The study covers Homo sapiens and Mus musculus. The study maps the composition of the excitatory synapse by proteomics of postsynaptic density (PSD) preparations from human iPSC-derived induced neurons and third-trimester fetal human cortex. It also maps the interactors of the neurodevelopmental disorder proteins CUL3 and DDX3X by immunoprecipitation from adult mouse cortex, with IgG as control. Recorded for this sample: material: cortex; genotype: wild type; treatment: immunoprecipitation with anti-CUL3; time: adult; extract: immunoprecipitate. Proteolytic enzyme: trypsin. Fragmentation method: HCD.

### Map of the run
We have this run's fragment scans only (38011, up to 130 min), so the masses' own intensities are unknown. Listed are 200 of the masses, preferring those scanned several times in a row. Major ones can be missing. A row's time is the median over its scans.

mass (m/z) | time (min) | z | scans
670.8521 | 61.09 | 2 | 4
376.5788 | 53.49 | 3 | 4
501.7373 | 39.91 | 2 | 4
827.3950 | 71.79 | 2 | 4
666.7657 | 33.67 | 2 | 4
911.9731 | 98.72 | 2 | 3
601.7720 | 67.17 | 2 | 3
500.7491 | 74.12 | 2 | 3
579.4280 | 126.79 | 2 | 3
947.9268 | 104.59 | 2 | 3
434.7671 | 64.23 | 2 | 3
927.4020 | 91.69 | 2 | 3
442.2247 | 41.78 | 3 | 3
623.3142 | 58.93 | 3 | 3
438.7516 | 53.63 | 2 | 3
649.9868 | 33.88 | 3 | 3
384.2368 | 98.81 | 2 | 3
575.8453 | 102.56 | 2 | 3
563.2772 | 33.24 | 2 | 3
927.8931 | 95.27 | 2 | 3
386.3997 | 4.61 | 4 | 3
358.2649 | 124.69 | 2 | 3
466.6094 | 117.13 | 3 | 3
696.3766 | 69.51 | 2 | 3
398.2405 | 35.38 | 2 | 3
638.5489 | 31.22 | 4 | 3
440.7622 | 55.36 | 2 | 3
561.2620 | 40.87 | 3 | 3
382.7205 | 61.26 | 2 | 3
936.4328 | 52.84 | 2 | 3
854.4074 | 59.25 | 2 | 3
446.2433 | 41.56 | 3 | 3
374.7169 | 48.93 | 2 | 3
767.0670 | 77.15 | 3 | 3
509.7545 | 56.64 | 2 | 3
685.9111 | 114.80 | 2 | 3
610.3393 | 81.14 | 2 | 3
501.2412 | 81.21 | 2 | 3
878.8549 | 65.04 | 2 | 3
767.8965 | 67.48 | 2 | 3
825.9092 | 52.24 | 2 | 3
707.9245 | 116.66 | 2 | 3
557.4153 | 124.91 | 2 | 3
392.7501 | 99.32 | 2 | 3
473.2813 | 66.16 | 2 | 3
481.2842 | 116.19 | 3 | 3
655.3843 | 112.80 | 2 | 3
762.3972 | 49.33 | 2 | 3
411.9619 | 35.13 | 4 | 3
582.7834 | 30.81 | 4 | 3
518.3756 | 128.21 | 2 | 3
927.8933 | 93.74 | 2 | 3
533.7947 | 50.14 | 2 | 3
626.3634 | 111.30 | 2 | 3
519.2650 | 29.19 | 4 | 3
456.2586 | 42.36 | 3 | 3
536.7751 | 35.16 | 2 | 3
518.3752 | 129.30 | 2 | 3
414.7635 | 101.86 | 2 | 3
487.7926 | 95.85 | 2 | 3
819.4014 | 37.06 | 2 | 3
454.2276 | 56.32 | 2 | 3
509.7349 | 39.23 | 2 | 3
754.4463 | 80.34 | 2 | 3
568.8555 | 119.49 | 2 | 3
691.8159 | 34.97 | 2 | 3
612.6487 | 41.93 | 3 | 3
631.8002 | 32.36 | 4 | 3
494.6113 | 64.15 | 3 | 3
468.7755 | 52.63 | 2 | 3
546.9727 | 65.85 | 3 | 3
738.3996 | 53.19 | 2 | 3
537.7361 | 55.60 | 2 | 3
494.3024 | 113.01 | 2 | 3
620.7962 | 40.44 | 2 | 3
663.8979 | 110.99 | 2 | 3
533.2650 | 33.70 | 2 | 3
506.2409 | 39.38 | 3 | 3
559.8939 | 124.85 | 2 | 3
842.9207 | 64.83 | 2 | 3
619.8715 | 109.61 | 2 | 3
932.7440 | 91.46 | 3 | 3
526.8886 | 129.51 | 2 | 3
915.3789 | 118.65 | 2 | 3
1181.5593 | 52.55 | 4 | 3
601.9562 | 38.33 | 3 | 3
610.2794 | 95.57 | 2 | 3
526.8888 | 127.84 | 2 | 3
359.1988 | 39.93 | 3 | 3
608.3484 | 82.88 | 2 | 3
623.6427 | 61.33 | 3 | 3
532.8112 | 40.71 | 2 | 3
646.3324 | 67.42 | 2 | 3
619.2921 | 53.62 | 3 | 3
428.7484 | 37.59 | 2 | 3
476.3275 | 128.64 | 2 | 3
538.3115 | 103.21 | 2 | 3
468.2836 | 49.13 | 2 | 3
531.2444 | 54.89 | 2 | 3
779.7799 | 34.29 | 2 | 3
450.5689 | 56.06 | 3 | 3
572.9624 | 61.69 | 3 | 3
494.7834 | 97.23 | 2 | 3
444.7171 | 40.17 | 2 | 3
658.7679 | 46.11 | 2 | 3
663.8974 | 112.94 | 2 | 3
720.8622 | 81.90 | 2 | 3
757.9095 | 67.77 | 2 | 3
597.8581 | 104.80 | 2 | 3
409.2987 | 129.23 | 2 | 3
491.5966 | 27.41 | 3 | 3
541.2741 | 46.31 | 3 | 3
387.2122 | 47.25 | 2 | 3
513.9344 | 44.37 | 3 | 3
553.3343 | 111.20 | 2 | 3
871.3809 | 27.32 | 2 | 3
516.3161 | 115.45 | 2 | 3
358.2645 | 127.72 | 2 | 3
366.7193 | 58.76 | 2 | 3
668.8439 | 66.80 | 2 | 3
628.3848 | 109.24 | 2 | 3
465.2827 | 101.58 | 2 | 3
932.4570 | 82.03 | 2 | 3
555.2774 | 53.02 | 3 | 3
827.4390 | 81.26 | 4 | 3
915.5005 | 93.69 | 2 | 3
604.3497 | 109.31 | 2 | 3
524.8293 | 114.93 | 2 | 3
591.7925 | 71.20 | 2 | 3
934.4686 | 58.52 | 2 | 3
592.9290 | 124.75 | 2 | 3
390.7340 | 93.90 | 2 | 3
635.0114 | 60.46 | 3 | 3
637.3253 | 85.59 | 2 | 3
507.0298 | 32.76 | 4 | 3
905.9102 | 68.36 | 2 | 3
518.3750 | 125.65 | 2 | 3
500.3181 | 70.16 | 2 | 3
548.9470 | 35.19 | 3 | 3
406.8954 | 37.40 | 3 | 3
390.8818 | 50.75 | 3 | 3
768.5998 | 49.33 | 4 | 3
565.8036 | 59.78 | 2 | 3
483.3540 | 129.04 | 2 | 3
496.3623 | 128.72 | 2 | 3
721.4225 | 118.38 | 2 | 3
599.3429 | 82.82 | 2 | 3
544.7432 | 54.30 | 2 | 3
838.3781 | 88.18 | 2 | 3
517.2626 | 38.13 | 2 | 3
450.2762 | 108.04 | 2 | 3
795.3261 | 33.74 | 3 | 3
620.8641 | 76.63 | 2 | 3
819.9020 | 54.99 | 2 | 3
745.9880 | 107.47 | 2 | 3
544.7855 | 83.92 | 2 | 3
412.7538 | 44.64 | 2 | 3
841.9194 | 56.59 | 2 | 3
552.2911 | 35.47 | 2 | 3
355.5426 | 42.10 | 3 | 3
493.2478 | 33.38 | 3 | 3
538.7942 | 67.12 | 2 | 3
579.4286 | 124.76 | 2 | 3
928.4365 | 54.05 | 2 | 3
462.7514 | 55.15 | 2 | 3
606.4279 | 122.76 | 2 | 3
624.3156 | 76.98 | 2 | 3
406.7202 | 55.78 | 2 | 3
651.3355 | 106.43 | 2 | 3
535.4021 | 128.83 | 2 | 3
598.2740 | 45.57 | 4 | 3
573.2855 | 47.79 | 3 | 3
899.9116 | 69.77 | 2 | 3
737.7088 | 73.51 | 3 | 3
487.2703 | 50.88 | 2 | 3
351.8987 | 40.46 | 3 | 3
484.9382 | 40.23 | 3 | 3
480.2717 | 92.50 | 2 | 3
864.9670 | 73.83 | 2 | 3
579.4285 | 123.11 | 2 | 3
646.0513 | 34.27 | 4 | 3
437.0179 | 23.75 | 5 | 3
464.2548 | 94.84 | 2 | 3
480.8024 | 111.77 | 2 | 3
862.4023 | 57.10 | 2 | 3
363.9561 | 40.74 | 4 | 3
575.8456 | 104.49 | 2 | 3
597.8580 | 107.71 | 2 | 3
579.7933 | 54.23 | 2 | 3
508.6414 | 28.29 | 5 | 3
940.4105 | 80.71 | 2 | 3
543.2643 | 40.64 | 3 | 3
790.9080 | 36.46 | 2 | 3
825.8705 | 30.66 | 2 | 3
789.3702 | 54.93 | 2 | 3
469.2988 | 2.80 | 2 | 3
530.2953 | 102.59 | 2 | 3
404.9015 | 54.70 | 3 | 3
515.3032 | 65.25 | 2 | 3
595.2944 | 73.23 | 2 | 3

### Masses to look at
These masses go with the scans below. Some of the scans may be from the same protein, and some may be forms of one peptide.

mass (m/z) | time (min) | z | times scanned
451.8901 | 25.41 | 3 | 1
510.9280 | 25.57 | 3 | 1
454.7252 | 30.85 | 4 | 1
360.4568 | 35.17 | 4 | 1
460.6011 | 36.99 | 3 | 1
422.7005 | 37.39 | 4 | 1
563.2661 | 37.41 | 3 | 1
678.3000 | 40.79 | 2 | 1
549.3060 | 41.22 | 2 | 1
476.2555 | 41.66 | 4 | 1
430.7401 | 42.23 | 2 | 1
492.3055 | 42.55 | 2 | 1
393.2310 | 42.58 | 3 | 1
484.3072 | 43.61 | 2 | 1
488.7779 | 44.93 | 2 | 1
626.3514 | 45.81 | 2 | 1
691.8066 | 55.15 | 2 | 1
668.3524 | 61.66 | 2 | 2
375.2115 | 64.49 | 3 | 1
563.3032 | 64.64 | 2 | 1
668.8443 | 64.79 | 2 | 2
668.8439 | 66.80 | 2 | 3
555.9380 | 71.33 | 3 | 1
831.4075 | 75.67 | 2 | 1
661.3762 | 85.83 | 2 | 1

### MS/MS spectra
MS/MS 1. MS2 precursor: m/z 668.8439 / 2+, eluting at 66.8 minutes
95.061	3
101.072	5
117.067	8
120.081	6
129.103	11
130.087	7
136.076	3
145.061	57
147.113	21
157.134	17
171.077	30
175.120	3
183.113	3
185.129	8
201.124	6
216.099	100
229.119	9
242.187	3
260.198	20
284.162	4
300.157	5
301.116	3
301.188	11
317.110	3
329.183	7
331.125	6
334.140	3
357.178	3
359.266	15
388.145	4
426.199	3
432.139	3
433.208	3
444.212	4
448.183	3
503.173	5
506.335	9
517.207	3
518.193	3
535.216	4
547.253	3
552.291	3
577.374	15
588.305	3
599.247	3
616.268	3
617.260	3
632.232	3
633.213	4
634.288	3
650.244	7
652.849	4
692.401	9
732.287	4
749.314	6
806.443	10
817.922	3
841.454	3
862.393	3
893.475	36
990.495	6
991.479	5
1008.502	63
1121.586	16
Suggested sequence: SGALN(deam)SNDAFVLK
Posterior probability: 99%
Annotated peaks: a2 at 117.067, imm(F) at 120.081, y1-H2O at 129.103, y1-NH3 at 130.087, b2 at 145.061, y1 at 147.113, internal AL-CO at 157.134, internal AL at 185.129, internal LN(deam)-CO at 201.124, b3 at 216.099, internal LN(deam) at 229.119, y2-H2O at 242.187, y2 at 260.198, internal ALN(deam) at 300.157, internal NDA at 301.116, a4 at 301.188, internal N(deam)SN at 317.110, b4 at 329.183, internal DAF at 334.140, internal GALN(deam) at 357.178, y3 at 359.266, internal SNDA at 388.145, b5-H2O at 426.199, internal N(deam)SND at 432.139, internal DAFV at 433.208, b5 at 444.212, internal NDAF at 448.183, y4 at 506.335, y10-H2O²⁺ at 552.291, y5 at 577.374, y11-NH3²⁺ at 588.305, y6 at 692.401, y7 at 806.443, y8 at 893.475, y9-H2O at 990.495, y9-NH3 at 991.479, y9 at 1008.502, y10 at 1121.586

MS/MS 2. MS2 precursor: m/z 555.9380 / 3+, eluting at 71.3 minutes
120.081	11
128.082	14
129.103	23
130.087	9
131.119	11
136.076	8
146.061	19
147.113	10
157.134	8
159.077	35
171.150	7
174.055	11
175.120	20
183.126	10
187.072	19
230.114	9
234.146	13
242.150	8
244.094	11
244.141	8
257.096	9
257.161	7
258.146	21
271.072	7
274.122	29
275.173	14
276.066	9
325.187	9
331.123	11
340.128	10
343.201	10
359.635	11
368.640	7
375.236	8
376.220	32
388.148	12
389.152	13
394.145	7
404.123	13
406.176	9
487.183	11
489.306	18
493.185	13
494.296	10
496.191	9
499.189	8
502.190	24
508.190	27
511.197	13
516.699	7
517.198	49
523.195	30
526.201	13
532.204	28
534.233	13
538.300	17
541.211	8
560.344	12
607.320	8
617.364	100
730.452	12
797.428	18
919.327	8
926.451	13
Suggested sequence: IC(cam)DQW(kyn)DNLGALTQK
Posterior probability: 85%
Annotated peaks: y1-H2O at 129.103, y1-NH3 at 130.087, y1 at 147.113, internal LGA at 242.150, y2-H2O at 257.161, y2-NH3 at 258.146, b2 at 274.122, y2 at 275.173, internal LTQ-H2O at 325.187, internal LTQ at 343.201, y3 at 376.220, b3 at 389.152, internal C(cam)DQ at 404.123, y4 at 489.306, y5 at 560.344, y6 at 617.364, y7 at 730.452, b7-NH3 at 919.327

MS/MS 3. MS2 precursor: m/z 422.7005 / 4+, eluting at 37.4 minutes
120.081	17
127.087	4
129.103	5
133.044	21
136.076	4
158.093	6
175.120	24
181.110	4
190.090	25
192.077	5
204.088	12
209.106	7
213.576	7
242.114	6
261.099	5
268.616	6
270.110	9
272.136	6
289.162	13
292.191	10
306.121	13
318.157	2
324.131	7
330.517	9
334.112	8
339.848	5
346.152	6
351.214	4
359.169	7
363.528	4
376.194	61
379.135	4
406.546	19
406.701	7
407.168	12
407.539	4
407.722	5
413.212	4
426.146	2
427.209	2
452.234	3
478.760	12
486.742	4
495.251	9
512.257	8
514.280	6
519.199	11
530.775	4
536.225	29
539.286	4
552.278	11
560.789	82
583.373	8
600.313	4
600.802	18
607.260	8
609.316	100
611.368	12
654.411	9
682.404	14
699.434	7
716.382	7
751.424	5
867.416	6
Suggested sequence: M(ox)DAHPPRLFAC(cam)SNR
Posterior probability: 99%
Annotated peaks: imm(F) at 120.081, imm(C(cam)) at 133.044, y1-NH3 at 158.093, y1 at 175.120, internal AH-CO at 181.110, internal AH at 209.106, y4²⁺ at 268.616, b3-CH4SO at 270.110, y2-NH3 at 272.136, y2 at 289.162, b6-H2O²⁺ at 324.131, internal PPR at 351.214, y3-NH3 at 359.169, y3 at 376.194, y10³⁺ at 406.546, p-CH4SO⁴⁺ at 406.701, b4-CH4SO at 407.168, y11³⁺ at 452.234, y8²⁺ at 512.257, y4-NH3 at 519.199, y4 at 536.225, y9-NH3²⁺ at 552.278, y9²⁺ at 560.789, y10-H2O²⁺ at 600.313, y10-NH3²⁺ at 600.802, y5 at 607.260, y10²⁺ at 609.316, internal PPRLF at 611.368, internal PPRLFA at 682.404, y7 at 867.416

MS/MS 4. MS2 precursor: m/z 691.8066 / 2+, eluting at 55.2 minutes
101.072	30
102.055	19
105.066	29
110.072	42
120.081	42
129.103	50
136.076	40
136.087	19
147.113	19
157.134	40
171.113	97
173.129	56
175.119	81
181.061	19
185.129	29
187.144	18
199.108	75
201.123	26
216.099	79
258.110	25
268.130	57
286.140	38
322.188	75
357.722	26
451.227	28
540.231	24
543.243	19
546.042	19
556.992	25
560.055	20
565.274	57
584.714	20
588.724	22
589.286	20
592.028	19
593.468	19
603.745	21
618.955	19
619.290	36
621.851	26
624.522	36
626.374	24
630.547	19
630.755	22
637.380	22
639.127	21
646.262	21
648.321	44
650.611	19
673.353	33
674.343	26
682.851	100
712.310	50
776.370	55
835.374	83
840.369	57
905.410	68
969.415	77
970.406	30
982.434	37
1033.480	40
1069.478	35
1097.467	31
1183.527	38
Suggested sequence: (fo)-GISQEQM(ox)NEFR
Posterior probability: 85%
Annotated peaks: imm(Q) at 101.072, imm(E) at 102.055, imm(F) at 120.081, a2 at 171.113, y1 at 175.119, b2 at 199.108, b3-H2O at 268.130, b3 at 286.140, y2 at 322.188, y3 at 451.227, y8-H2O²⁺ at 540.231, b5 at 543.243, y4 at 565.274, y5 at 712.310, y6-CH4SO at 776.370, y6 at 840.369, y7-CH4SO at 905.410, y7 at 969.415, y8 at 1097.467

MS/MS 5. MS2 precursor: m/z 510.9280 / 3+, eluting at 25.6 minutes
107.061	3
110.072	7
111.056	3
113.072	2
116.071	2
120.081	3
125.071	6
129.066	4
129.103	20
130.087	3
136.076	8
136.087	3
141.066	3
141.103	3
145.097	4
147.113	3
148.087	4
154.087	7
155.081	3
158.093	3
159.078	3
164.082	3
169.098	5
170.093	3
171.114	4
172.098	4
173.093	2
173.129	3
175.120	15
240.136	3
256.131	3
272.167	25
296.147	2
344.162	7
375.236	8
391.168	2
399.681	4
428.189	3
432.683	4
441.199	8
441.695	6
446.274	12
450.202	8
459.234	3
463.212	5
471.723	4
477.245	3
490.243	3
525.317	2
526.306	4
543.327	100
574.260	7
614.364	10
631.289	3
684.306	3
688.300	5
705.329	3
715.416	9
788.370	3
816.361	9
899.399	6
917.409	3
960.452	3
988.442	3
Suggested sequence: GGTSRDGGQTAPASIR
Posterior probability: 99%
Annotated peaks: internal GT-H2O at 141.066, internal AP-CO at 141.103, internal TA-CO at 145.097, internal TA-H2O at 155.081, y1-NH3 at 158.093, internal GT at 159.078, internal AP at 169.098, internal TA at 173.093, y1 at 175.120, internal APA at 240.136, internal PAS at 256.131, y5²⁺ at 272.167, y3 at 375.236, b9-H2O²⁺ at 399.681, y4 at 446.274, b10-H2O²⁺ at 450.202, b5 at 459.234, y5-H2O at 525.317, y5-NH3 at 526.306, y5 at 543.327, b6 at 574.260, y6 at 614.364, b8 at 688.300, y7 at 715.416, a9 at 788.370, b9 at 816.361, b10-H2O at 899.399, b10 at 917.409, a11 at 960.452, b11 at 988.442

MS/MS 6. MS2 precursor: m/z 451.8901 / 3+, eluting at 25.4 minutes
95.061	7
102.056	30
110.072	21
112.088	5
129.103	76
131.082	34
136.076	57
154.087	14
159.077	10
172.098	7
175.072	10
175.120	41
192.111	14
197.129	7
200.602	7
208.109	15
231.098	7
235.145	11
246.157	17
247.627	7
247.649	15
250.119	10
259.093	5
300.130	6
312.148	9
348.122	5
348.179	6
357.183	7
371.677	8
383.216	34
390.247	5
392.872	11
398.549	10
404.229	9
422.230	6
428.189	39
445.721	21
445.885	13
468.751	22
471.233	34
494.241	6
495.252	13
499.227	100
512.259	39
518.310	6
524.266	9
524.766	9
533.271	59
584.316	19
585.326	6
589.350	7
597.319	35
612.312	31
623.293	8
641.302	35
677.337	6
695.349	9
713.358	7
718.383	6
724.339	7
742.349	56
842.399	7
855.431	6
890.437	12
Suggested sequence: (fo)-RDQALTEEHAR
Posterior probability: 80%
Annotated peaks: imm(E) at 102.056, imm(H) at 110.072, imm(R-NH3) at 112.088, y1 at 175.120, y3²⁺ at 192.111, internal TE at 231.098, y2 at 246.157, y4-H2O²⁺ at 247.627, b4²⁺ at 250.119, internal EE at 259.093, b2 at 300.130, y5-H2O²⁺ at 312.148, b6-H2O²⁺ at 348.179, b6²⁺ at 357.183, y6²⁺ at 371.677, y3 at 383.216, b3 at 428.189, p-H2O³⁺ at 445.885, a4 at 471.233, b4 at 499.227, y4 at 512.259, a5 at 584.316, b5 at 612.312, y5-H2O at 623.293, y5 at 641.302, b6-H2O at 695.349, b6 at 713.358, y6-H2O at 724.339, y6 at 742.349, b7 at 842.399, y7 at 855.431

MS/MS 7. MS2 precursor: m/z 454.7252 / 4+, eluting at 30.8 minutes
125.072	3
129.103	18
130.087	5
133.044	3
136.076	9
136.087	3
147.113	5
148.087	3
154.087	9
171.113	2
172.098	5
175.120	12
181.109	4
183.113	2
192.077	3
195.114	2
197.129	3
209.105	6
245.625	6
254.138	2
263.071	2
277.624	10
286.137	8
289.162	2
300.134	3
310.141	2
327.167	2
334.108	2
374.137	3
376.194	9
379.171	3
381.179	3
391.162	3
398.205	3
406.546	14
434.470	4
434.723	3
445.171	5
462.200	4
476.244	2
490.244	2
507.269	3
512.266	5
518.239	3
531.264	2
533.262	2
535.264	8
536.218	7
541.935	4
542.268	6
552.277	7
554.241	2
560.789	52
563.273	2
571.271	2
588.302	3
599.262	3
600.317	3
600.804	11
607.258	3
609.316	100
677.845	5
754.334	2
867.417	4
Against scan 3, this peptide measures about 128.10 Da heavier. Recurring here: that scan's y3, y4, y5, y7, y8²⁺, y9²⁺, y10²⁺ and y10³⁺.
Suggested sequence: KM(ox)DAHPPRLFAC(cam)SNR
Posterior probability: 99%
Annotated peaks: imm(C(cam)) at 133.044, y1 at 175.120, internal AH-CO at 181.109, internal PP at 195.114, internal AH at 209.105, internal M(ox)D at 263.071, y2 at 289.162, b5²⁺ at 300.134, b3-CH4SO at 327.167, internal M(ox)DA at 334.108, b3-NH3 at 374.137, y3 at 376.194, b3 at 391.162, b4-CH4SO at 398.205, y10³⁺ at 406.546, b4-NH3 at 445.171, b4 at 462.200, y8²⁺ at 512.266, b5-CH4SO at 535.264, y4 at 536.218, y9-NH3²⁺ at 552.277, y9²⁺ at 560.789, y14³⁺ at 563.273, a5 at 571.271, b5 at 599.262, y10-H2O²⁺ at 600.317, y10-NH3²⁺ at 600.804, y5 at 607.258, y10²⁺ at 609.316, y11²⁺ at 677.845, y6 at 754.334, y7 at 867.417

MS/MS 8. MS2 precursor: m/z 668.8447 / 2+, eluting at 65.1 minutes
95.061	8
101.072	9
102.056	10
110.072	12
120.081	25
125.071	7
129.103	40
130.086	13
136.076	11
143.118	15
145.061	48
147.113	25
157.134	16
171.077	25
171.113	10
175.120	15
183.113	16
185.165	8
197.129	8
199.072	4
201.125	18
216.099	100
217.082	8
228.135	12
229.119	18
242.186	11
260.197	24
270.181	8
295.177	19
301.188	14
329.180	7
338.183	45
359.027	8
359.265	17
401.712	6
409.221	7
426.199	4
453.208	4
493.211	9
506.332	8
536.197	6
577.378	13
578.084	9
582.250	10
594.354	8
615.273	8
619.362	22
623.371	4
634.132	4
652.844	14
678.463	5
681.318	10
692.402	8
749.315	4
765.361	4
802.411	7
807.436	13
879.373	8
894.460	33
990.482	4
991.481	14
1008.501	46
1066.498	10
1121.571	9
The same precursor as scan 1, but 2 min earlier. A modification may sit on another residue here, which would move the fragments between the two sites. Shared peaks include that scan's y1, y2, y3, y4, y5, y6, y9 and y10.
Suggested sequence: SGALNSN(deam)DAFVLK
Posterior probability: 99%
Annotated peaks: imm(F) at 120.081, y1-H2O at 129.103, y1-NH3 at 130.086, b2 at 145.061, y1 at 147.113, b3 at 216.099, internal LN at 228.135, y2-H2O at 242.186, y2 at 260.197, a4 at 301.188, b4 at 329.180, y6-NH3²⁺ at 338.183, y3 at 359.265, b5-NH3 at 426.199, y4 at 506.332, y5 at 577.378, y6 at 692.402, y7 at 807.436, y8 at 894.460, y9-H2O at 990.482, y9-NH3 at 991.481, y9 at 1008.501, y10 at 1121.571

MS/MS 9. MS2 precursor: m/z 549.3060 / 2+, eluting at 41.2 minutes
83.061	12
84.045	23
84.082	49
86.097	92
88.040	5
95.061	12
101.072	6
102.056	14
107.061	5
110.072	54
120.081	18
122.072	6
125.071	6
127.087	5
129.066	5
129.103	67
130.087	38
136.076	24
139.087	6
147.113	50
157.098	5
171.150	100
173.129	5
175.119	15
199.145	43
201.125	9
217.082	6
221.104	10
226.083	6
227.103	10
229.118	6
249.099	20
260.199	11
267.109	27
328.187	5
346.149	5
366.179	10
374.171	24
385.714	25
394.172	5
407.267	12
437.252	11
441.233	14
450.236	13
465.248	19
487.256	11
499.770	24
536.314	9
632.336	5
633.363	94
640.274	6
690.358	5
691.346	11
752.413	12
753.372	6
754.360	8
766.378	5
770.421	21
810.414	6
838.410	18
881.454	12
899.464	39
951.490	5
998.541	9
Suggested sequence: VVEHPEFLK
Posterior probability: 99%
Annotated peaks: imm(E-H2O) at 84.045, imm(K-NH3) at 84.082, imm(L/I) at 86.097, imm(E) at 102.056, imm(H) at 110.072, imm(F) at 120.081, y1-H2O at 129.103, y1-NH3 at 130.087, y1 at 147.113, a2 at 171.150, b2 at 199.145, internal VE-CO at 201.125, internal PE at 227.103, internal VE at 229.118, internal EH-H2O at 249.099, y2 at 260.199, internal EH at 267.109, b3 at 328.187, internal VEH at 366.179, internal PEF at 374.171, y6²⁺ at 385.714, y3 at 407.267, a4 at 437.252, y7-H2O²⁺ at 441.233, y7²⁺ at 450.236, b4 at 465.248, internal PEFL at 487.256, y8²⁺ at 499.770, y4 at 536.314, y5 at 633.363, b6 at 691.346, y6-H2O at 752.413, y6 at 770.421, a7 at 810.414, b7 at 838.410, y7-H2O at 881.454, y7 at 899.464, b8 at 951.490, y8 at 998.541

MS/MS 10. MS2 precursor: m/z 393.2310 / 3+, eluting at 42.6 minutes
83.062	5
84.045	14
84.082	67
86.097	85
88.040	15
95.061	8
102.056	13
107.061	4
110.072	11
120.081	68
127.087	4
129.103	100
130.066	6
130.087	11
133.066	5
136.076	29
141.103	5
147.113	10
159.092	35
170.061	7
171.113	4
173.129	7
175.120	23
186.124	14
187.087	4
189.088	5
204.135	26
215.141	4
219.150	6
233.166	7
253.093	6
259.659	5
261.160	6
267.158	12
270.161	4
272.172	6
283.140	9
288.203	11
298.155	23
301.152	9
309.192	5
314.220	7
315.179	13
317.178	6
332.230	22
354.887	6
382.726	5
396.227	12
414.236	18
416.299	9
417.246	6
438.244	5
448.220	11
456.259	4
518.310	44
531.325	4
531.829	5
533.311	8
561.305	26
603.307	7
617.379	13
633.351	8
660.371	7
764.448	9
Suggested sequence: DGKIFVWKGK
Posterior probability: 99%
Annotated peaks: imm(K-NH3) at 84.082, imm(L/I) at 86.097, a1 at 88.040, imm(F) at 120.081, y1-H2O at 129.103, y1-NH3 at 130.087, y1 at 147.113, imm(W) at 159.092, y2-H2O at 186.124, y2 at 204.135, internal IF-CO at 233.166, y4²⁺ at 259.659, internal IF at 261.160, b3-H2O at 283.140, b3 at 301.152, y5²⁺ at 309.192, y3-H2O at 314.220, y3 at 332.230, y9³⁺ at 354.887, y6²⁺ at 382.726, b4-H2O at 396.227, b4 at 414.236, y4 at 518.310, y9²⁺ at 531.829, a5 at 533.311, b5 at 561.305, y5 at 617.379, b6 at 660.371, y6 at 764.448

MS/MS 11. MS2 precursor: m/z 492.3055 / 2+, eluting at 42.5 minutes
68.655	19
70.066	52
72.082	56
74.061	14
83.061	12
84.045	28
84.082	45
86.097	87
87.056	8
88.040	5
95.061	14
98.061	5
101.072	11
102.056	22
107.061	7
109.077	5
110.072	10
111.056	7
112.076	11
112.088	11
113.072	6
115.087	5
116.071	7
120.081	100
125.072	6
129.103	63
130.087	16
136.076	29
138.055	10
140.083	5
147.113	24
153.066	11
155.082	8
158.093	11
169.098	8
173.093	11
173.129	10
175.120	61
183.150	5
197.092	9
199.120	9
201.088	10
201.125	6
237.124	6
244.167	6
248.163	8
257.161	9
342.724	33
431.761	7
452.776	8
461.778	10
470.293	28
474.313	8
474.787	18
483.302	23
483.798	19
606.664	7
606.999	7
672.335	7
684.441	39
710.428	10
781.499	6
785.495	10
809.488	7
Suggested sequence: (ac)-RTPITVVR
Posterior probability: 85%
Annotated peaks: imm(P) at 70.066, imm(V) at 72.082, imm(T) at 74.061, imm(L/I) at 86.097, imm(R-NH3) at 112.088, y1-NH3 at 158.093, y1 at 175.120, b1 at 199.120, y2-NH3 at 257.161, y6²⁺ at 342.724, p-H2O²⁺ at 483.302, p-NH3²⁺ at 483.798, y6 at 684.441, b6 at 710.428, a7 at 781.499, y7 at 785.495, b7 at 809.488

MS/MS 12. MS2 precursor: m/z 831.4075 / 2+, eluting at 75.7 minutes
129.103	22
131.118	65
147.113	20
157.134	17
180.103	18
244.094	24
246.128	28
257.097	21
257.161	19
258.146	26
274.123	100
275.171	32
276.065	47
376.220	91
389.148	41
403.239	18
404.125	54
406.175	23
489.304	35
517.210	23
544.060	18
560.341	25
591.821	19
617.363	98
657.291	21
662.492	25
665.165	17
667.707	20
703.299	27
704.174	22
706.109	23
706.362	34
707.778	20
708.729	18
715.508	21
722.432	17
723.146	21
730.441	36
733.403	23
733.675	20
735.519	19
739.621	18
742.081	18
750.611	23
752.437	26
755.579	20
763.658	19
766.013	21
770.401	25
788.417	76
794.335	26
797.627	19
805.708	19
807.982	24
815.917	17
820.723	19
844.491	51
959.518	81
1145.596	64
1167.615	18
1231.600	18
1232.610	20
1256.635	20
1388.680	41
Compared with scan 2, the neutral mass is about 3.99 Da lighter. Recurring here: that scan's b3, y1, y2, y3, y4, y5, y6 and y7.
Suggested sequence: IC(cam)DQWDNLGALTQK
Posterior probability: 99%
Annotated peaks: y1-H2O at 129.103, y1 at 147.113, internal DQ at 244.094, a2 at 246.128, y2-H2O at 257.161, y2-NH3 at 258.146, b2 at 274.123, y2 at 275.171, internal C(cam)D at 276.065, y3 at 376.220, b3 at 389.148, internal C(cam)DQ at 404.125, y4 at 489.304, b4 at 517.210, y5 at 560.341, y6 at 617.363, y7 at 730.441, y8 at 844.491, y9 at 959.518, y10 at 1145.596, y11-NH3 at 1256.635, y12 at 1388.680

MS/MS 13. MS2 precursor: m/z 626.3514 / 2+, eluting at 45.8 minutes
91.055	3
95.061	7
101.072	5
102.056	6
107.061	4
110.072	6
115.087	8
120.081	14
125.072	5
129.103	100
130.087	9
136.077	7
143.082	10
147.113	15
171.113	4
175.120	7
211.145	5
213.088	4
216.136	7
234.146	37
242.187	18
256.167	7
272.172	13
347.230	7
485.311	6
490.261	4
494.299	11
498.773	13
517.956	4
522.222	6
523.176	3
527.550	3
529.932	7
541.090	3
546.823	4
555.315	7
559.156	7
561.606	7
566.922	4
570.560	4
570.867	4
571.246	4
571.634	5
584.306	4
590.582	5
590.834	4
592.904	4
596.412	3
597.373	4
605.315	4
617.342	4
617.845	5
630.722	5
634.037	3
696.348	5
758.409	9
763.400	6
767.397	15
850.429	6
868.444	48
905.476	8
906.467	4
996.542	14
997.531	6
Suggested sequence: AALKTASDFISK
Posterior probability: 99%
Annotated peaks: a2 at 115.087, imm(F) at 120.081, b2-H2O at 125.072, y1-H2O at 129.103, y1-NH3 at 130.087, b2 at 143.082, y1 at 147.113, y2-H2O at 216.136, y2 at 234.146, internal LK at 242.187, b3 at 256.167, y3 at 347.230, b5 at 485.311, y9-NH3²⁺ at 490.261, y4 at 494.299, y9²⁺ at 498.773, y10²⁺ at 555.315, y11²⁺ at 590.834, p-H2O²⁺ at 617.342, p-NH3²⁺ at 617.845, b8 at 758.409, y7 at 767.397, y8-H2O at 850.429, y8 at 868.444, b9 at 905.476, y9 at 996.542

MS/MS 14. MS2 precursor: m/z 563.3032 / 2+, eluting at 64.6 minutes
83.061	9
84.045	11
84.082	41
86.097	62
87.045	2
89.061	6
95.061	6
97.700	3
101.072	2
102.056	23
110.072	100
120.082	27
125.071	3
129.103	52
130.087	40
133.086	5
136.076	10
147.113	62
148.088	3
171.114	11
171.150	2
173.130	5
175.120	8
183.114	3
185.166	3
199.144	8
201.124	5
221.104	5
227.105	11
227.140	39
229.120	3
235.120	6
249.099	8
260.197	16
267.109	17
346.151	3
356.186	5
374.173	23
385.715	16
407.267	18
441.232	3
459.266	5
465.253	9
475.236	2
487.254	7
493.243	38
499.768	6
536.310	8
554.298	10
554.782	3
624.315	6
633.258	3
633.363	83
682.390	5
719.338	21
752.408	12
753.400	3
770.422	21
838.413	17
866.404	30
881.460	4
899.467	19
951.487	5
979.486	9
Compared with scan 9, the neutral mass is about 27.99 Da heavier. Shared peaks include scan 9's y2, y3, y4, y5, y6, y6²⁺, y7 and y8²⁺. Shifted by that mass: that scan's b2 to 227.140, b3 to 356.186, b4 to 493.243, b6 to 719.338, b7 to 866.404.
Suggested sequence: (fo)-VVEHPEFLK
Posterior probability: 90%
Annotated peaks: imm(E-H2O) at 84.045, imm(K-NH3) at 84.082, imm(L/I) at 86.097, imm(E) at 102.056, imm(H) at 110.072, imm(F) at 120.082, y1-H2O at 129.103, y1-NH3 at 130.087, y1 at 147.113, a2 at 199.144, internal VE-CO at 201.124, internal PE at 227.105, b2 at 227.140, internal VE at 229.120, internal HP at 235.120, internal EH-H2O at 249.099, y2 at 260.197, internal EH at 267.109, b3 at 356.186, internal PEF at 374.173, y6²⁺ at 385.715, y3 at 407.267, y7-H2O²⁺ at 441.232, b4-H2O at 475.236, internal PEFL at 487.254, b4 at 493.243, y8²⁺ at 499.768, y4 at 536.310, p-H2O²⁺ at 554.298, y5 at 633.363, b6 at 719.338, y6-H2O at 752.408, y6-NH3 at 753.400, y6 at 770.422, a7 at 838.413, b7 at 866.404, y7-H2O at 881.460, y7 at 899.467, b8 at 979.486

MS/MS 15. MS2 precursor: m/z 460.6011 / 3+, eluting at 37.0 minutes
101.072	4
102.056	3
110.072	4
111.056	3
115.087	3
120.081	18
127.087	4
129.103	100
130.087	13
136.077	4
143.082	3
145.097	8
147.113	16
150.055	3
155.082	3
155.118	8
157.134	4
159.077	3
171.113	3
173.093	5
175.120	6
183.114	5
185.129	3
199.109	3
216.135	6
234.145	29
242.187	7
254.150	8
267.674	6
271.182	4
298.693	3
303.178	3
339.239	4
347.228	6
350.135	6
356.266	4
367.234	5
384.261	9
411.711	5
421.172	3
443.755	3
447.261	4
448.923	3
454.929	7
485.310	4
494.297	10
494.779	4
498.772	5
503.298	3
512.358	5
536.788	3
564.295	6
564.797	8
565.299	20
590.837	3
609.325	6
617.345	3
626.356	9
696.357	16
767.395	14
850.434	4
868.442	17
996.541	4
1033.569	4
Relative to scan 13, this peptide measures about 128.09 Da heavier. Shared peaks include that scan's y2, y3, y4, y7, y8, y9, y9²⁺ and y11²⁺. Shifted by that mass: scan 13's b3 to 384.261 (b4 here), b9 to 1033.569 (b10 here).
Suggested sequence: KAALKTASDFISK
Posterior probability: 99%
Annotated peaks: internal AA-CO at 115.087, imm(F) at 120.081, b3-H2O²⁺ at 127.087, y1-H2O at 129.103, y1-NH3 at 130.087, internal AA at 143.082, internal TA-CO at 145.097, y1 at 147.113, internal TA-H2O at 155.082, internal AL-CO at 157.134, internal AS at 159.077, internal TA at 173.093, b2-NH3 at 183.114, internal AL at 185.129, y2-H2O at 216.135, y2 at 234.145, internal LK at 242.187, b3-NH3 at 254.150, b6-NH3²⁺ at 298.693, y3 at 347.228, internal SDF at 350.135, a4 at 356.266, b4-NH3 at 367.234, b4 at 384.261, internal ASDF at 421.172, b9²⁺ at 443.755, p-NH3³⁺ at 454.929, y4 at 494.297, y9²⁺ at 498.772, b5 at 512.358, y11²⁺ at 590.837, y5 at 609.325, b12²⁺ at 617.345, y12²⁺ at 626.356, y6 at 696.357, y7 at 767.395, y8-H2O at 850.434, y8 at 868.442, y9 at 996.541, b10 at 1033.569

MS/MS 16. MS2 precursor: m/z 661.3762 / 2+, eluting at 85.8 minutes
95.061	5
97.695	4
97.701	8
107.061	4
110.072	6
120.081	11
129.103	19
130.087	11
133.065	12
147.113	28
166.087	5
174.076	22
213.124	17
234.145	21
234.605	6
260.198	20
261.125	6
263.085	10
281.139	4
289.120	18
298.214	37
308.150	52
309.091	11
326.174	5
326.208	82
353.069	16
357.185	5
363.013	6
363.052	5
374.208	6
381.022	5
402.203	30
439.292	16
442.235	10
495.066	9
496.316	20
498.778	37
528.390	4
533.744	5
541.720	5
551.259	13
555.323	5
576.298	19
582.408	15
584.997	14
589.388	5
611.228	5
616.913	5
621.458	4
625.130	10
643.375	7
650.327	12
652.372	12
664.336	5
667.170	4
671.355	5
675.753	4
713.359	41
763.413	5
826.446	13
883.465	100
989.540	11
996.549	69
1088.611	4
Suggested sequence: (fo)-LAILGIHNEVSK
Posterior probability: 90%
Annotated peaks: imm(H) at 110.072, y1-H2O at 129.103, y1-NH3 at 130.087, y1 at 147.113, b2 at 213.124, y2 at 234.145, a3 at 298.214, b3 at 326.208, y6²⁺ at 357.185, b4 at 439.292, y8²⁺ at 442.235, b5 at 496.316, y9²⁺ at 498.778, y10²⁺ at 555.323, y5 at 576.298, p-H2O²⁺ at 652.372, y6 at 713.359, y7 at 826.446, y8 at 883.465, b9 at 989.540, y9 at 996.549, b10 at 1088.611

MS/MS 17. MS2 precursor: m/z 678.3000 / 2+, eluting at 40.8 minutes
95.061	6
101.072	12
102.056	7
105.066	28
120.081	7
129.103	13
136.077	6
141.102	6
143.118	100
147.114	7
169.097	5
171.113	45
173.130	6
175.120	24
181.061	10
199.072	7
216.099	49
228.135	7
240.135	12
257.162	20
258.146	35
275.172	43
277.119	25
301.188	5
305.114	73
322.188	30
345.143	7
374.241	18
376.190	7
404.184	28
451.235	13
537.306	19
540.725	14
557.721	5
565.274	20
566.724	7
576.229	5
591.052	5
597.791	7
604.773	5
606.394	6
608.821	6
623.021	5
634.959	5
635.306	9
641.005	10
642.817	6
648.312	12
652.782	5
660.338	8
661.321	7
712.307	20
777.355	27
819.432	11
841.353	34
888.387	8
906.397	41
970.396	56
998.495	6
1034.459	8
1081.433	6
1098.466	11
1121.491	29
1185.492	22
Compared with scan 4, this peptide measures about 27.01 Da lighter. Recurring here: that scan's y1, y2, y3, y4 and y5.
Suggested sequence: GISQEQ(deam)M(ox)NEFR
Posterior probability: 99%
Annotated peaks: imm(Q) at 101.072, imm(E) at 102.056, imm(F) at 120.081, a2 at 143.118, b2 at 171.113, y1 at 175.120, internal SQ at 216.099, b3-H2O at 240.135, b3 at 258.146, internal EF at 277.119, y2 at 322.188, internal SQE at 345.143, y3 at 451.235, y8-H2O²⁺ at 540.725, y4 at 565.274, y5-CH4SO at 648.312, y5 at 712.307, y6-CH4SO at 777.355, y6 at 841.353, y7-CH4SO at 906.397, y7 at 970.396, y8-CH4SO at 1034.459, y8-NH3 at 1081.433, y8 at 1098.466, y9-CH4SO at 1121.491, y9 at 1185.492

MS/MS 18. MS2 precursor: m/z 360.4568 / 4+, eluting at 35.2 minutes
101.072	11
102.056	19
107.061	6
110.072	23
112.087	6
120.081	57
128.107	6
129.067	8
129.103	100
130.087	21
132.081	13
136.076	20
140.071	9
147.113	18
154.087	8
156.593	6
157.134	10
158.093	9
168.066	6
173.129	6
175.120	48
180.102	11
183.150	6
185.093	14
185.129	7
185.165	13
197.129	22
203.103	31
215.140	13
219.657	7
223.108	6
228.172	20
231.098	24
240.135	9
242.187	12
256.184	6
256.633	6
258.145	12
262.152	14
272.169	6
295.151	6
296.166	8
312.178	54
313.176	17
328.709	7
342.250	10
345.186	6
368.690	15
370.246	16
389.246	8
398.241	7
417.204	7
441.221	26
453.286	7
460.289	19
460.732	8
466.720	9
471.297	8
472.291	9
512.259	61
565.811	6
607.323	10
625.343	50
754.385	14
Suggested sequence: LKQITTELAEHR
Posterior probability: 98%
Annotated peaks: imm(Q) at 101.072, imm(E) at 102.056, imm(H) at 110.072, imm(R-NH3) at 112.087, y2²⁺ at 156.593, y1-NH3 at 158.093, y1 at 175.120, b2 at 242.187, y4²⁺ at 256.633, y2-NH3 at 295.151, y2 at 312.178, y5²⁺ at 313.176, a3 at 342.250, y6-H2O²⁺ at 368.690, b3 at 370.246, y3 at 441.221, internal KQIT at 471.297, y4 at 512.259, y5 at 625.343, y6 at 754.385

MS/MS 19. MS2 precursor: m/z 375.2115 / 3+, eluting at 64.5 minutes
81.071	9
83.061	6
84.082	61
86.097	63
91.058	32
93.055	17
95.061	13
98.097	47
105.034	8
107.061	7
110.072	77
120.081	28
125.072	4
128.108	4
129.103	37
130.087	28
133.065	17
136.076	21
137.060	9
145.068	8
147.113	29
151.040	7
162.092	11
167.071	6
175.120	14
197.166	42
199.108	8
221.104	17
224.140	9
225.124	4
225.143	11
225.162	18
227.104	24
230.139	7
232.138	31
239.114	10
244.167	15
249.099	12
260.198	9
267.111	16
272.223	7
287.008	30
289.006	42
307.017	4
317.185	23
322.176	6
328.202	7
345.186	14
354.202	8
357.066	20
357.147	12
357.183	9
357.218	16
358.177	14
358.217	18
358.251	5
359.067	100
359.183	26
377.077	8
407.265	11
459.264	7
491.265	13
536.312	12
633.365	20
Compared with scan 9, this peptide measures about 26.02 Da heavier. Recurring here: that scan's y1, y2, y3, y4 and y5. Shifted by that mass: scan 9's b2 to 225.162, b3 to 354.202, b4 to 491.265.
Suggested sequence: (+26)-VVEHPEFLK
Posterior probability: 85%
Annotated peaks: imm(K-NH3) at 84.082, imm(L/I) at 86.097, a1 at 98.097, imm(H) at 110.072, imm(F) at 120.081, y1-H2O at 129.103, y1-NH3 at 130.087, y1 at 147.113, a2 at 197.166, b2 at 225.162, y2 at 260.198, y5²⁺ at 317.185, b3 at 354.202, b6²⁺ at 359.183, y3 at 407.265, b4 at 491.265, y4 at 536.312, y5 at 633.365

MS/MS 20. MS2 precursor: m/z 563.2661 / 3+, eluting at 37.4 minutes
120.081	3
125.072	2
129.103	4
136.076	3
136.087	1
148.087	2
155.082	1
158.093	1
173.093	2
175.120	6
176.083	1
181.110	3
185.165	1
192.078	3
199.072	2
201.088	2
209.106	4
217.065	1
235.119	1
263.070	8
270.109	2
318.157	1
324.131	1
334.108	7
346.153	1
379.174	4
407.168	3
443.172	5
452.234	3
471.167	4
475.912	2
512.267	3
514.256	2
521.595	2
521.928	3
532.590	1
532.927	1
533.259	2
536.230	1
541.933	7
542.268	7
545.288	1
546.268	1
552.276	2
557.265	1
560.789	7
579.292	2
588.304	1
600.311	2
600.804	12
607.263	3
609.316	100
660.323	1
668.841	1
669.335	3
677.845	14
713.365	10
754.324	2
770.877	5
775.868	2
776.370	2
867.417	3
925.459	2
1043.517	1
The same neutral mass as scan 3, in a different charge state and at about the same time. Shared peaks include scan 3's y1, y4, y5, y7, y8²⁺, y9²⁺, y10²⁺ and y11³⁺.
Suggested sequence: M(ox)DAHPPRLFAC(cam)SNR
Posterior probability: 99%
Annotated peaks: imm(F) at 120.081, y1-NH3 at 158.093, y1 at 175.120, internal AH-CO at 181.110, b2-CH4SO at 199.072, internal AH at 209.106, internal HP at 235.119, b2 at 263.070, b3-CH4SO at 270.109, b6-H2O²⁺ at 324.131, b3 at 334.108, b4-CH4SO at 407.168, a4 at 443.172, y11³⁺ at 452.234, b4 at 471.167, y12³⁺ at 475.912, y8²⁺ at 512.267, y13³⁺ at 514.256, y4 at 536.230, p-CH4SO³⁺ at 541.933, p-CH4SO³⁺+i at 542.268, y9-NH3²⁺ at 552.276, p-H2O³⁺ at 557.265, y9²⁺ at 560.789, y10-H2O²⁺ at 600.311, y10-NH3²⁺ at 600.804, y5 at 607.263, y10²⁺ at 609.316, y11-H2O²⁺ at 668.841, y11-NH3²⁺ at 669.335, y11²⁺ at 677.845, y12²⁺ at 713.365, y13²⁺ at 770.877, y7 at 867.417

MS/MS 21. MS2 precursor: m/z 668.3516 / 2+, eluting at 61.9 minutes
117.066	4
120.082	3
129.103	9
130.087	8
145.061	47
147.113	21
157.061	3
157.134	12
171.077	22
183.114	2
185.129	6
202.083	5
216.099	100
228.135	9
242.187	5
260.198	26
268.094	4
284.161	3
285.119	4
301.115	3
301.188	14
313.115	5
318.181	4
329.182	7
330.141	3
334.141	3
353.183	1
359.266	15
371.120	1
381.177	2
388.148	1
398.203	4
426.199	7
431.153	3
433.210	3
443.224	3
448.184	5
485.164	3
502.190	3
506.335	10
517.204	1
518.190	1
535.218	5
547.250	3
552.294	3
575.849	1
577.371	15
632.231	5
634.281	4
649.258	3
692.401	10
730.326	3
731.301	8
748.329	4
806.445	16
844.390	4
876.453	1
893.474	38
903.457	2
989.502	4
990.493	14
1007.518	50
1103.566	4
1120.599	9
Relative to scan 1, the neutral mass is about 0.98 Da lighter. Recurring here: scan 1's y1, y2, y3, y4, y5, y6, y7 and y8. Shifted by that mass: that scan's b5 to 443.224, y9 to 1007.518, y10 to 1120.599.
Suggested sequence: SGALNSNDAFVLK
Posterior probability: 99%
Annotated peaks: a2 at 117.066, imm(F) at 120.082, y1-H2O at 129.103, y1-NH3 at 130.087, b2 at 145.061, y1 at 147.113, internal AL-CO at 157.134, internal AL at 185.129, internal NS at 202.083, b3 at 216.099, internal LN at 228.135, y2-H2O at 242.187, y2 at 260.198, internal NDA at 301.115, a4 at 301.188, internal AFV at 318.181, b4 at 329.182, internal DAF at 334.141, y3 at 359.266, internal SNDA at 388.148, b5-NH3 at 426.199, internal NSND at 431.153, internal DAFV at 433.210, b5 at 443.224, internal NDAF at 448.184, y4 at 506.335, y10-NH3²⁺ at 552.294, y5 at 577.371, y6 at 692.401, y7 at 806.445, y8-NH3 at 876.453, y8 at 893.474, y9-H2O at 989.502, y9-NH3 at 990.493, y9 at 1007.518, y10-NH3 at 1103.566, y10 at 1120.599

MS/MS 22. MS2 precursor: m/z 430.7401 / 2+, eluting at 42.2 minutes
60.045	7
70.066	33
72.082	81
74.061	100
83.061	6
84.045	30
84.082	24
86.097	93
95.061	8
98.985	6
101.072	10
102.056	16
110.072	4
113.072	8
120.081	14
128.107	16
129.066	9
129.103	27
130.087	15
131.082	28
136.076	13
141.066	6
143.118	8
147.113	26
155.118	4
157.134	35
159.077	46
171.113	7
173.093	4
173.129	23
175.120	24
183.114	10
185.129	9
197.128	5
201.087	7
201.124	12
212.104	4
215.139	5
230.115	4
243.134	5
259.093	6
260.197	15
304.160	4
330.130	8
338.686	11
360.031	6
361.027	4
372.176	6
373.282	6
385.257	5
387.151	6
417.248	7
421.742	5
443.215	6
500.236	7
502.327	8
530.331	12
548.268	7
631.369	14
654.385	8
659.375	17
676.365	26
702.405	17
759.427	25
Suggested sequence: TGAQ(deam)ELLK
Posterior probability: 99%
Annotated peaks: a1 at 74.061, imm(E-H2O) at 84.045, imm(K-NH3) at 84.082, imm(L/I) at 86.097, internal GA-CO at 101.072, imm(E) at 102.056, internal GA at 129.066, y1-H2O at 129.103, y1-NH3 at 130.087, a2 at 131.082, b2-H2O at 141.066, y1 at 147.113, b2 at 159.077, internal AQ(deam)-CO at 173.093, internal AQ(deam) at 201.087, b3-H2O at 212.104, internal EL-CO at 215.139, b3 at 230.115, internal EL at 243.134, internal Q(deam)E at 259.093, y2 at 260.197, internal AQ(deam)E at 330.130, internal Q(deam)EL at 372.176, y3 at 373.282, internal GAQ(deam)E at 387.151, internal AQ(deam)EL at 443.215, y4 at 502.327, y5 at 631.369, y6 at 702.405, y7 at 759.427

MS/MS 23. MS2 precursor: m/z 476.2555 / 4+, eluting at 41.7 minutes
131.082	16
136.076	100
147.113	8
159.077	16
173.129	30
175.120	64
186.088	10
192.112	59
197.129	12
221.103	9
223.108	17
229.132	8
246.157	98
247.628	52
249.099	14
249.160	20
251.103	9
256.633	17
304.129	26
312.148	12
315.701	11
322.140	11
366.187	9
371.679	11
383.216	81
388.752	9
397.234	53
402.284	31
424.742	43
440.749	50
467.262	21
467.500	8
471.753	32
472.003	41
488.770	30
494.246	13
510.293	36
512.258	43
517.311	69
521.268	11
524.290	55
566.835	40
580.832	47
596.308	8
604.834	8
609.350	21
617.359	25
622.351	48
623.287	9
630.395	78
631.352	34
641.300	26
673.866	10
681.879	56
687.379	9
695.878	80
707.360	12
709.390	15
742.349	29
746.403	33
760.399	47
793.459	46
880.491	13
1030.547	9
Suggested sequence: (pyro)-QLVPRRDQALTEEHAR
Posterior probability: 99%
Annotated peaks: y1 at 175.120, y3²⁺ at 192.112, a2 at 197.129, y2-NH3 at 229.132, y2 at 246.157, y4-H2O²⁺ at 247.628, y4²⁺ at 256.633, y5-H2O²⁺ at 312.148, y3-NH3 at 366.187, y6²⁺ at 371.679, y3 at 383.216, b7²⁺ at 424.742, p-H2O⁴⁺ at 471.753, p-NH3⁴⁺ at 472.003, b8²⁺ at 488.770, y4-H2O at 494.246, y4 at 512.258, b9²⁺ at 524.290, b10²⁺ at 580.832, b11-H2O²⁺ at 622.351, y5-H2O at 623.287, b11²⁺ at 631.352, y5 at 641.300, b12²⁺ at 695.878, y6 at 742.349, b13²⁺ at 760.399, b9-NH3 at 1030.547

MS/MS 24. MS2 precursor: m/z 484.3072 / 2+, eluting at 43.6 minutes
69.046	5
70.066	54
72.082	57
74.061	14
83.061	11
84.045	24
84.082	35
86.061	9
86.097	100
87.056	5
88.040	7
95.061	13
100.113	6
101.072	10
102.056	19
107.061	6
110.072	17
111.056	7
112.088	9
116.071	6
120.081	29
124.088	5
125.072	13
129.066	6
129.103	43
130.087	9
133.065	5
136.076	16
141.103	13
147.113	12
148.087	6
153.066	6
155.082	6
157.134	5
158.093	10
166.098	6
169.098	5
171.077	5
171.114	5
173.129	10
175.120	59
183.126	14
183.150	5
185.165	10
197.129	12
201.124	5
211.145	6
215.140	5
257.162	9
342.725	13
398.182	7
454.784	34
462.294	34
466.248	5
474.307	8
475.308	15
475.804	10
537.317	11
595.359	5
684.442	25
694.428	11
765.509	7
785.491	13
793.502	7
Compared with scan 11, this peptide measures about 16.00 Da lighter. Shared peaks include scan 11's y1, y6, y6²⁺ and y7. Shifted by that mass: scan 11's b1 to 183.126, b6 to 694.428, b7 to 793.502.
Suggested sequence: (+26)-RTPITVVR
Posterior probability: 85%
Annotated peaks: imm(P) at 70.066, imm(V) at 72.082, imm(T) at 74.061, imm(L/I) at 86.097, imm(R-NH3) at 112.088, y1-NH3 at 158.093, internal TV-CO at 173.129, y1 at 175.120, b1 at 183.126, internal PI-CO at 183.150, internal IT-H2O at 197.129, internal TV at 201.124, internal PI at 211.145, internal IT at 215.140, y2-NH3 at 257.162, y6²⁺ at 342.725, y4 at 474.307, p-H2O²⁺ at 475.308, b5 at 595.359, y6 at 684.442, b6 at 694.428, y7 at 785.491, b7 at 793.502

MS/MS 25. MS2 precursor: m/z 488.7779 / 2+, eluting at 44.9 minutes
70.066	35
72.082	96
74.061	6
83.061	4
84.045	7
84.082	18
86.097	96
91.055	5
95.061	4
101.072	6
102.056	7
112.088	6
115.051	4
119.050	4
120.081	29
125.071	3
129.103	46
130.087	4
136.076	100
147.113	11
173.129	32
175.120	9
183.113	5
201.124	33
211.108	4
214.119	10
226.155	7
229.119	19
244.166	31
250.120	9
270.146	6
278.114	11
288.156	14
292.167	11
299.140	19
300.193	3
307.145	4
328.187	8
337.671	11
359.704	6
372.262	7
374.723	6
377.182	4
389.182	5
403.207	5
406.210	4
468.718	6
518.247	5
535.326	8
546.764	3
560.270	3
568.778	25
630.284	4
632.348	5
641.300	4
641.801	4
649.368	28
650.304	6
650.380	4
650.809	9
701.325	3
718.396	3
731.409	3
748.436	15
Suggested sequence: (fo)-SIVNYKPK
Posterior probability: 60%
Not ruled out: S(fo)IVNYKPK 25%
Annotated peaks (top candidate): imm(P) at 70.066, imm(V) at 72.082, imm(K-NH3) at 84.082, imm(L/I) at 86.097, y1-H2O at 129.103, y1-NH3 at 130.087, imm(Y) at 136.076, y1 at 147.113, a2 at 201.124, b2-H2O at 211.108, internal VN at 214.119, y2-H2O at 226.155, b2 at 229.119, y2 at 244.166, internal NY-CO at 250.120, internal NY at 278.114, internal YK at 292.167, a3 at 300.193, b3 at 328.187, y3 at 372.262, y6²⁺ at 374.723, internal VNY at 377.182, internal NYK at 406.210, y4 at 535.326, y5-NH3 at 632.348, y5 at 649.368, y6-NH3 at 731.409, y6 at 748.436

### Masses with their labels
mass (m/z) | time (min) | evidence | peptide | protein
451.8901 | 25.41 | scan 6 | (fo)-RDQALTEEHAR (uncertain) | Actn1, if the peptide is right
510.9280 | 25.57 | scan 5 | GGTSRDGGQTAPASIR | Gsn
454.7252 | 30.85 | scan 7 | KM(ox)DAHPPRLFAC(cam)SNR | Gsn
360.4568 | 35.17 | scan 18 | LKQITTELAEHR | Psd3
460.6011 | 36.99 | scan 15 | KAALKTASDFISK | Gsn
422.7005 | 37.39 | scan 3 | M(ox)DAHPPRLFAC(cam)SNR | Gsn
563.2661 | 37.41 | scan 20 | M(ox)DAHPPRLFAC(cam)SNR | Gsn
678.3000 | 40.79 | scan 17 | GISQEQ(deam)M(ox)NEFR | Actn1
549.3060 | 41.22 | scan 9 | VVEHPEFLK | Gsn
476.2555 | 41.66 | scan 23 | (pyro)-QLVPRRDQALTEEHAR | Actn1
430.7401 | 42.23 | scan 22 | TGAQ(deam)ELLK | Gsn
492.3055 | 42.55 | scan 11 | (ac)-RTPITVVR | Gsn
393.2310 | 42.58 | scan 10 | DGKIFVWKGK | Gsn
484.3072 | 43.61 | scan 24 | (+26)-RTPITVVR | Gsn
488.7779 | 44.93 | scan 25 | (fo)-SIVNYKPK (site uncertain) | Actn1
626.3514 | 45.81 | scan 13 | AALKTASDFISK | Gsn
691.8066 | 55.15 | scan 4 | (fo)-GISQEQM(ox)NEFR | Actn1
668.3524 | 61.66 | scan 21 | SGALNSNDAFVLK | Gsn
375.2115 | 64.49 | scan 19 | (+26)-VVEHPEFLK | Gsn
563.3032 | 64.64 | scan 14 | (fo)-VVEHPEFLK | Gsn
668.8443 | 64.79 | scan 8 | SGALNSN(deam)DAFVLK | Gsn
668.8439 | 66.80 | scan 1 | SGALN(deam)SNDAFVLK | Gsn
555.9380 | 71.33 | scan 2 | IC(cam)DQW(kyn)DNLGALTQK | Actn1
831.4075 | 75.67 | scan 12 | IC(cam)DQWDNLGALTQK | Actn1
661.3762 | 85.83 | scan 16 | (fo)-LAILGIHNEVSK | Actn1

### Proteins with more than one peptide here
- Scans 1, 3, 5, 7, 8, 9, 10, 11, 13, 14, 15, 19, 20, 21, 22 and 24: 10 peptides of Gelsolin (Gsn, P13020). These scans cover residues 51-59, 337-346, 354-366, 547-562, 583-595, 614-621, 659-673 and 739-746 of its 780 residues.
- Scans 2, 4, 12, 16, 17, 23 and 25: 5 peptides of Alpha-actinin-1 (Actn1, Q7TPR4). These scans cover residues 479-492, 566-577, 609-624, 677-684 and 742-752 of its 892 residues. Scan 6 may belong here too.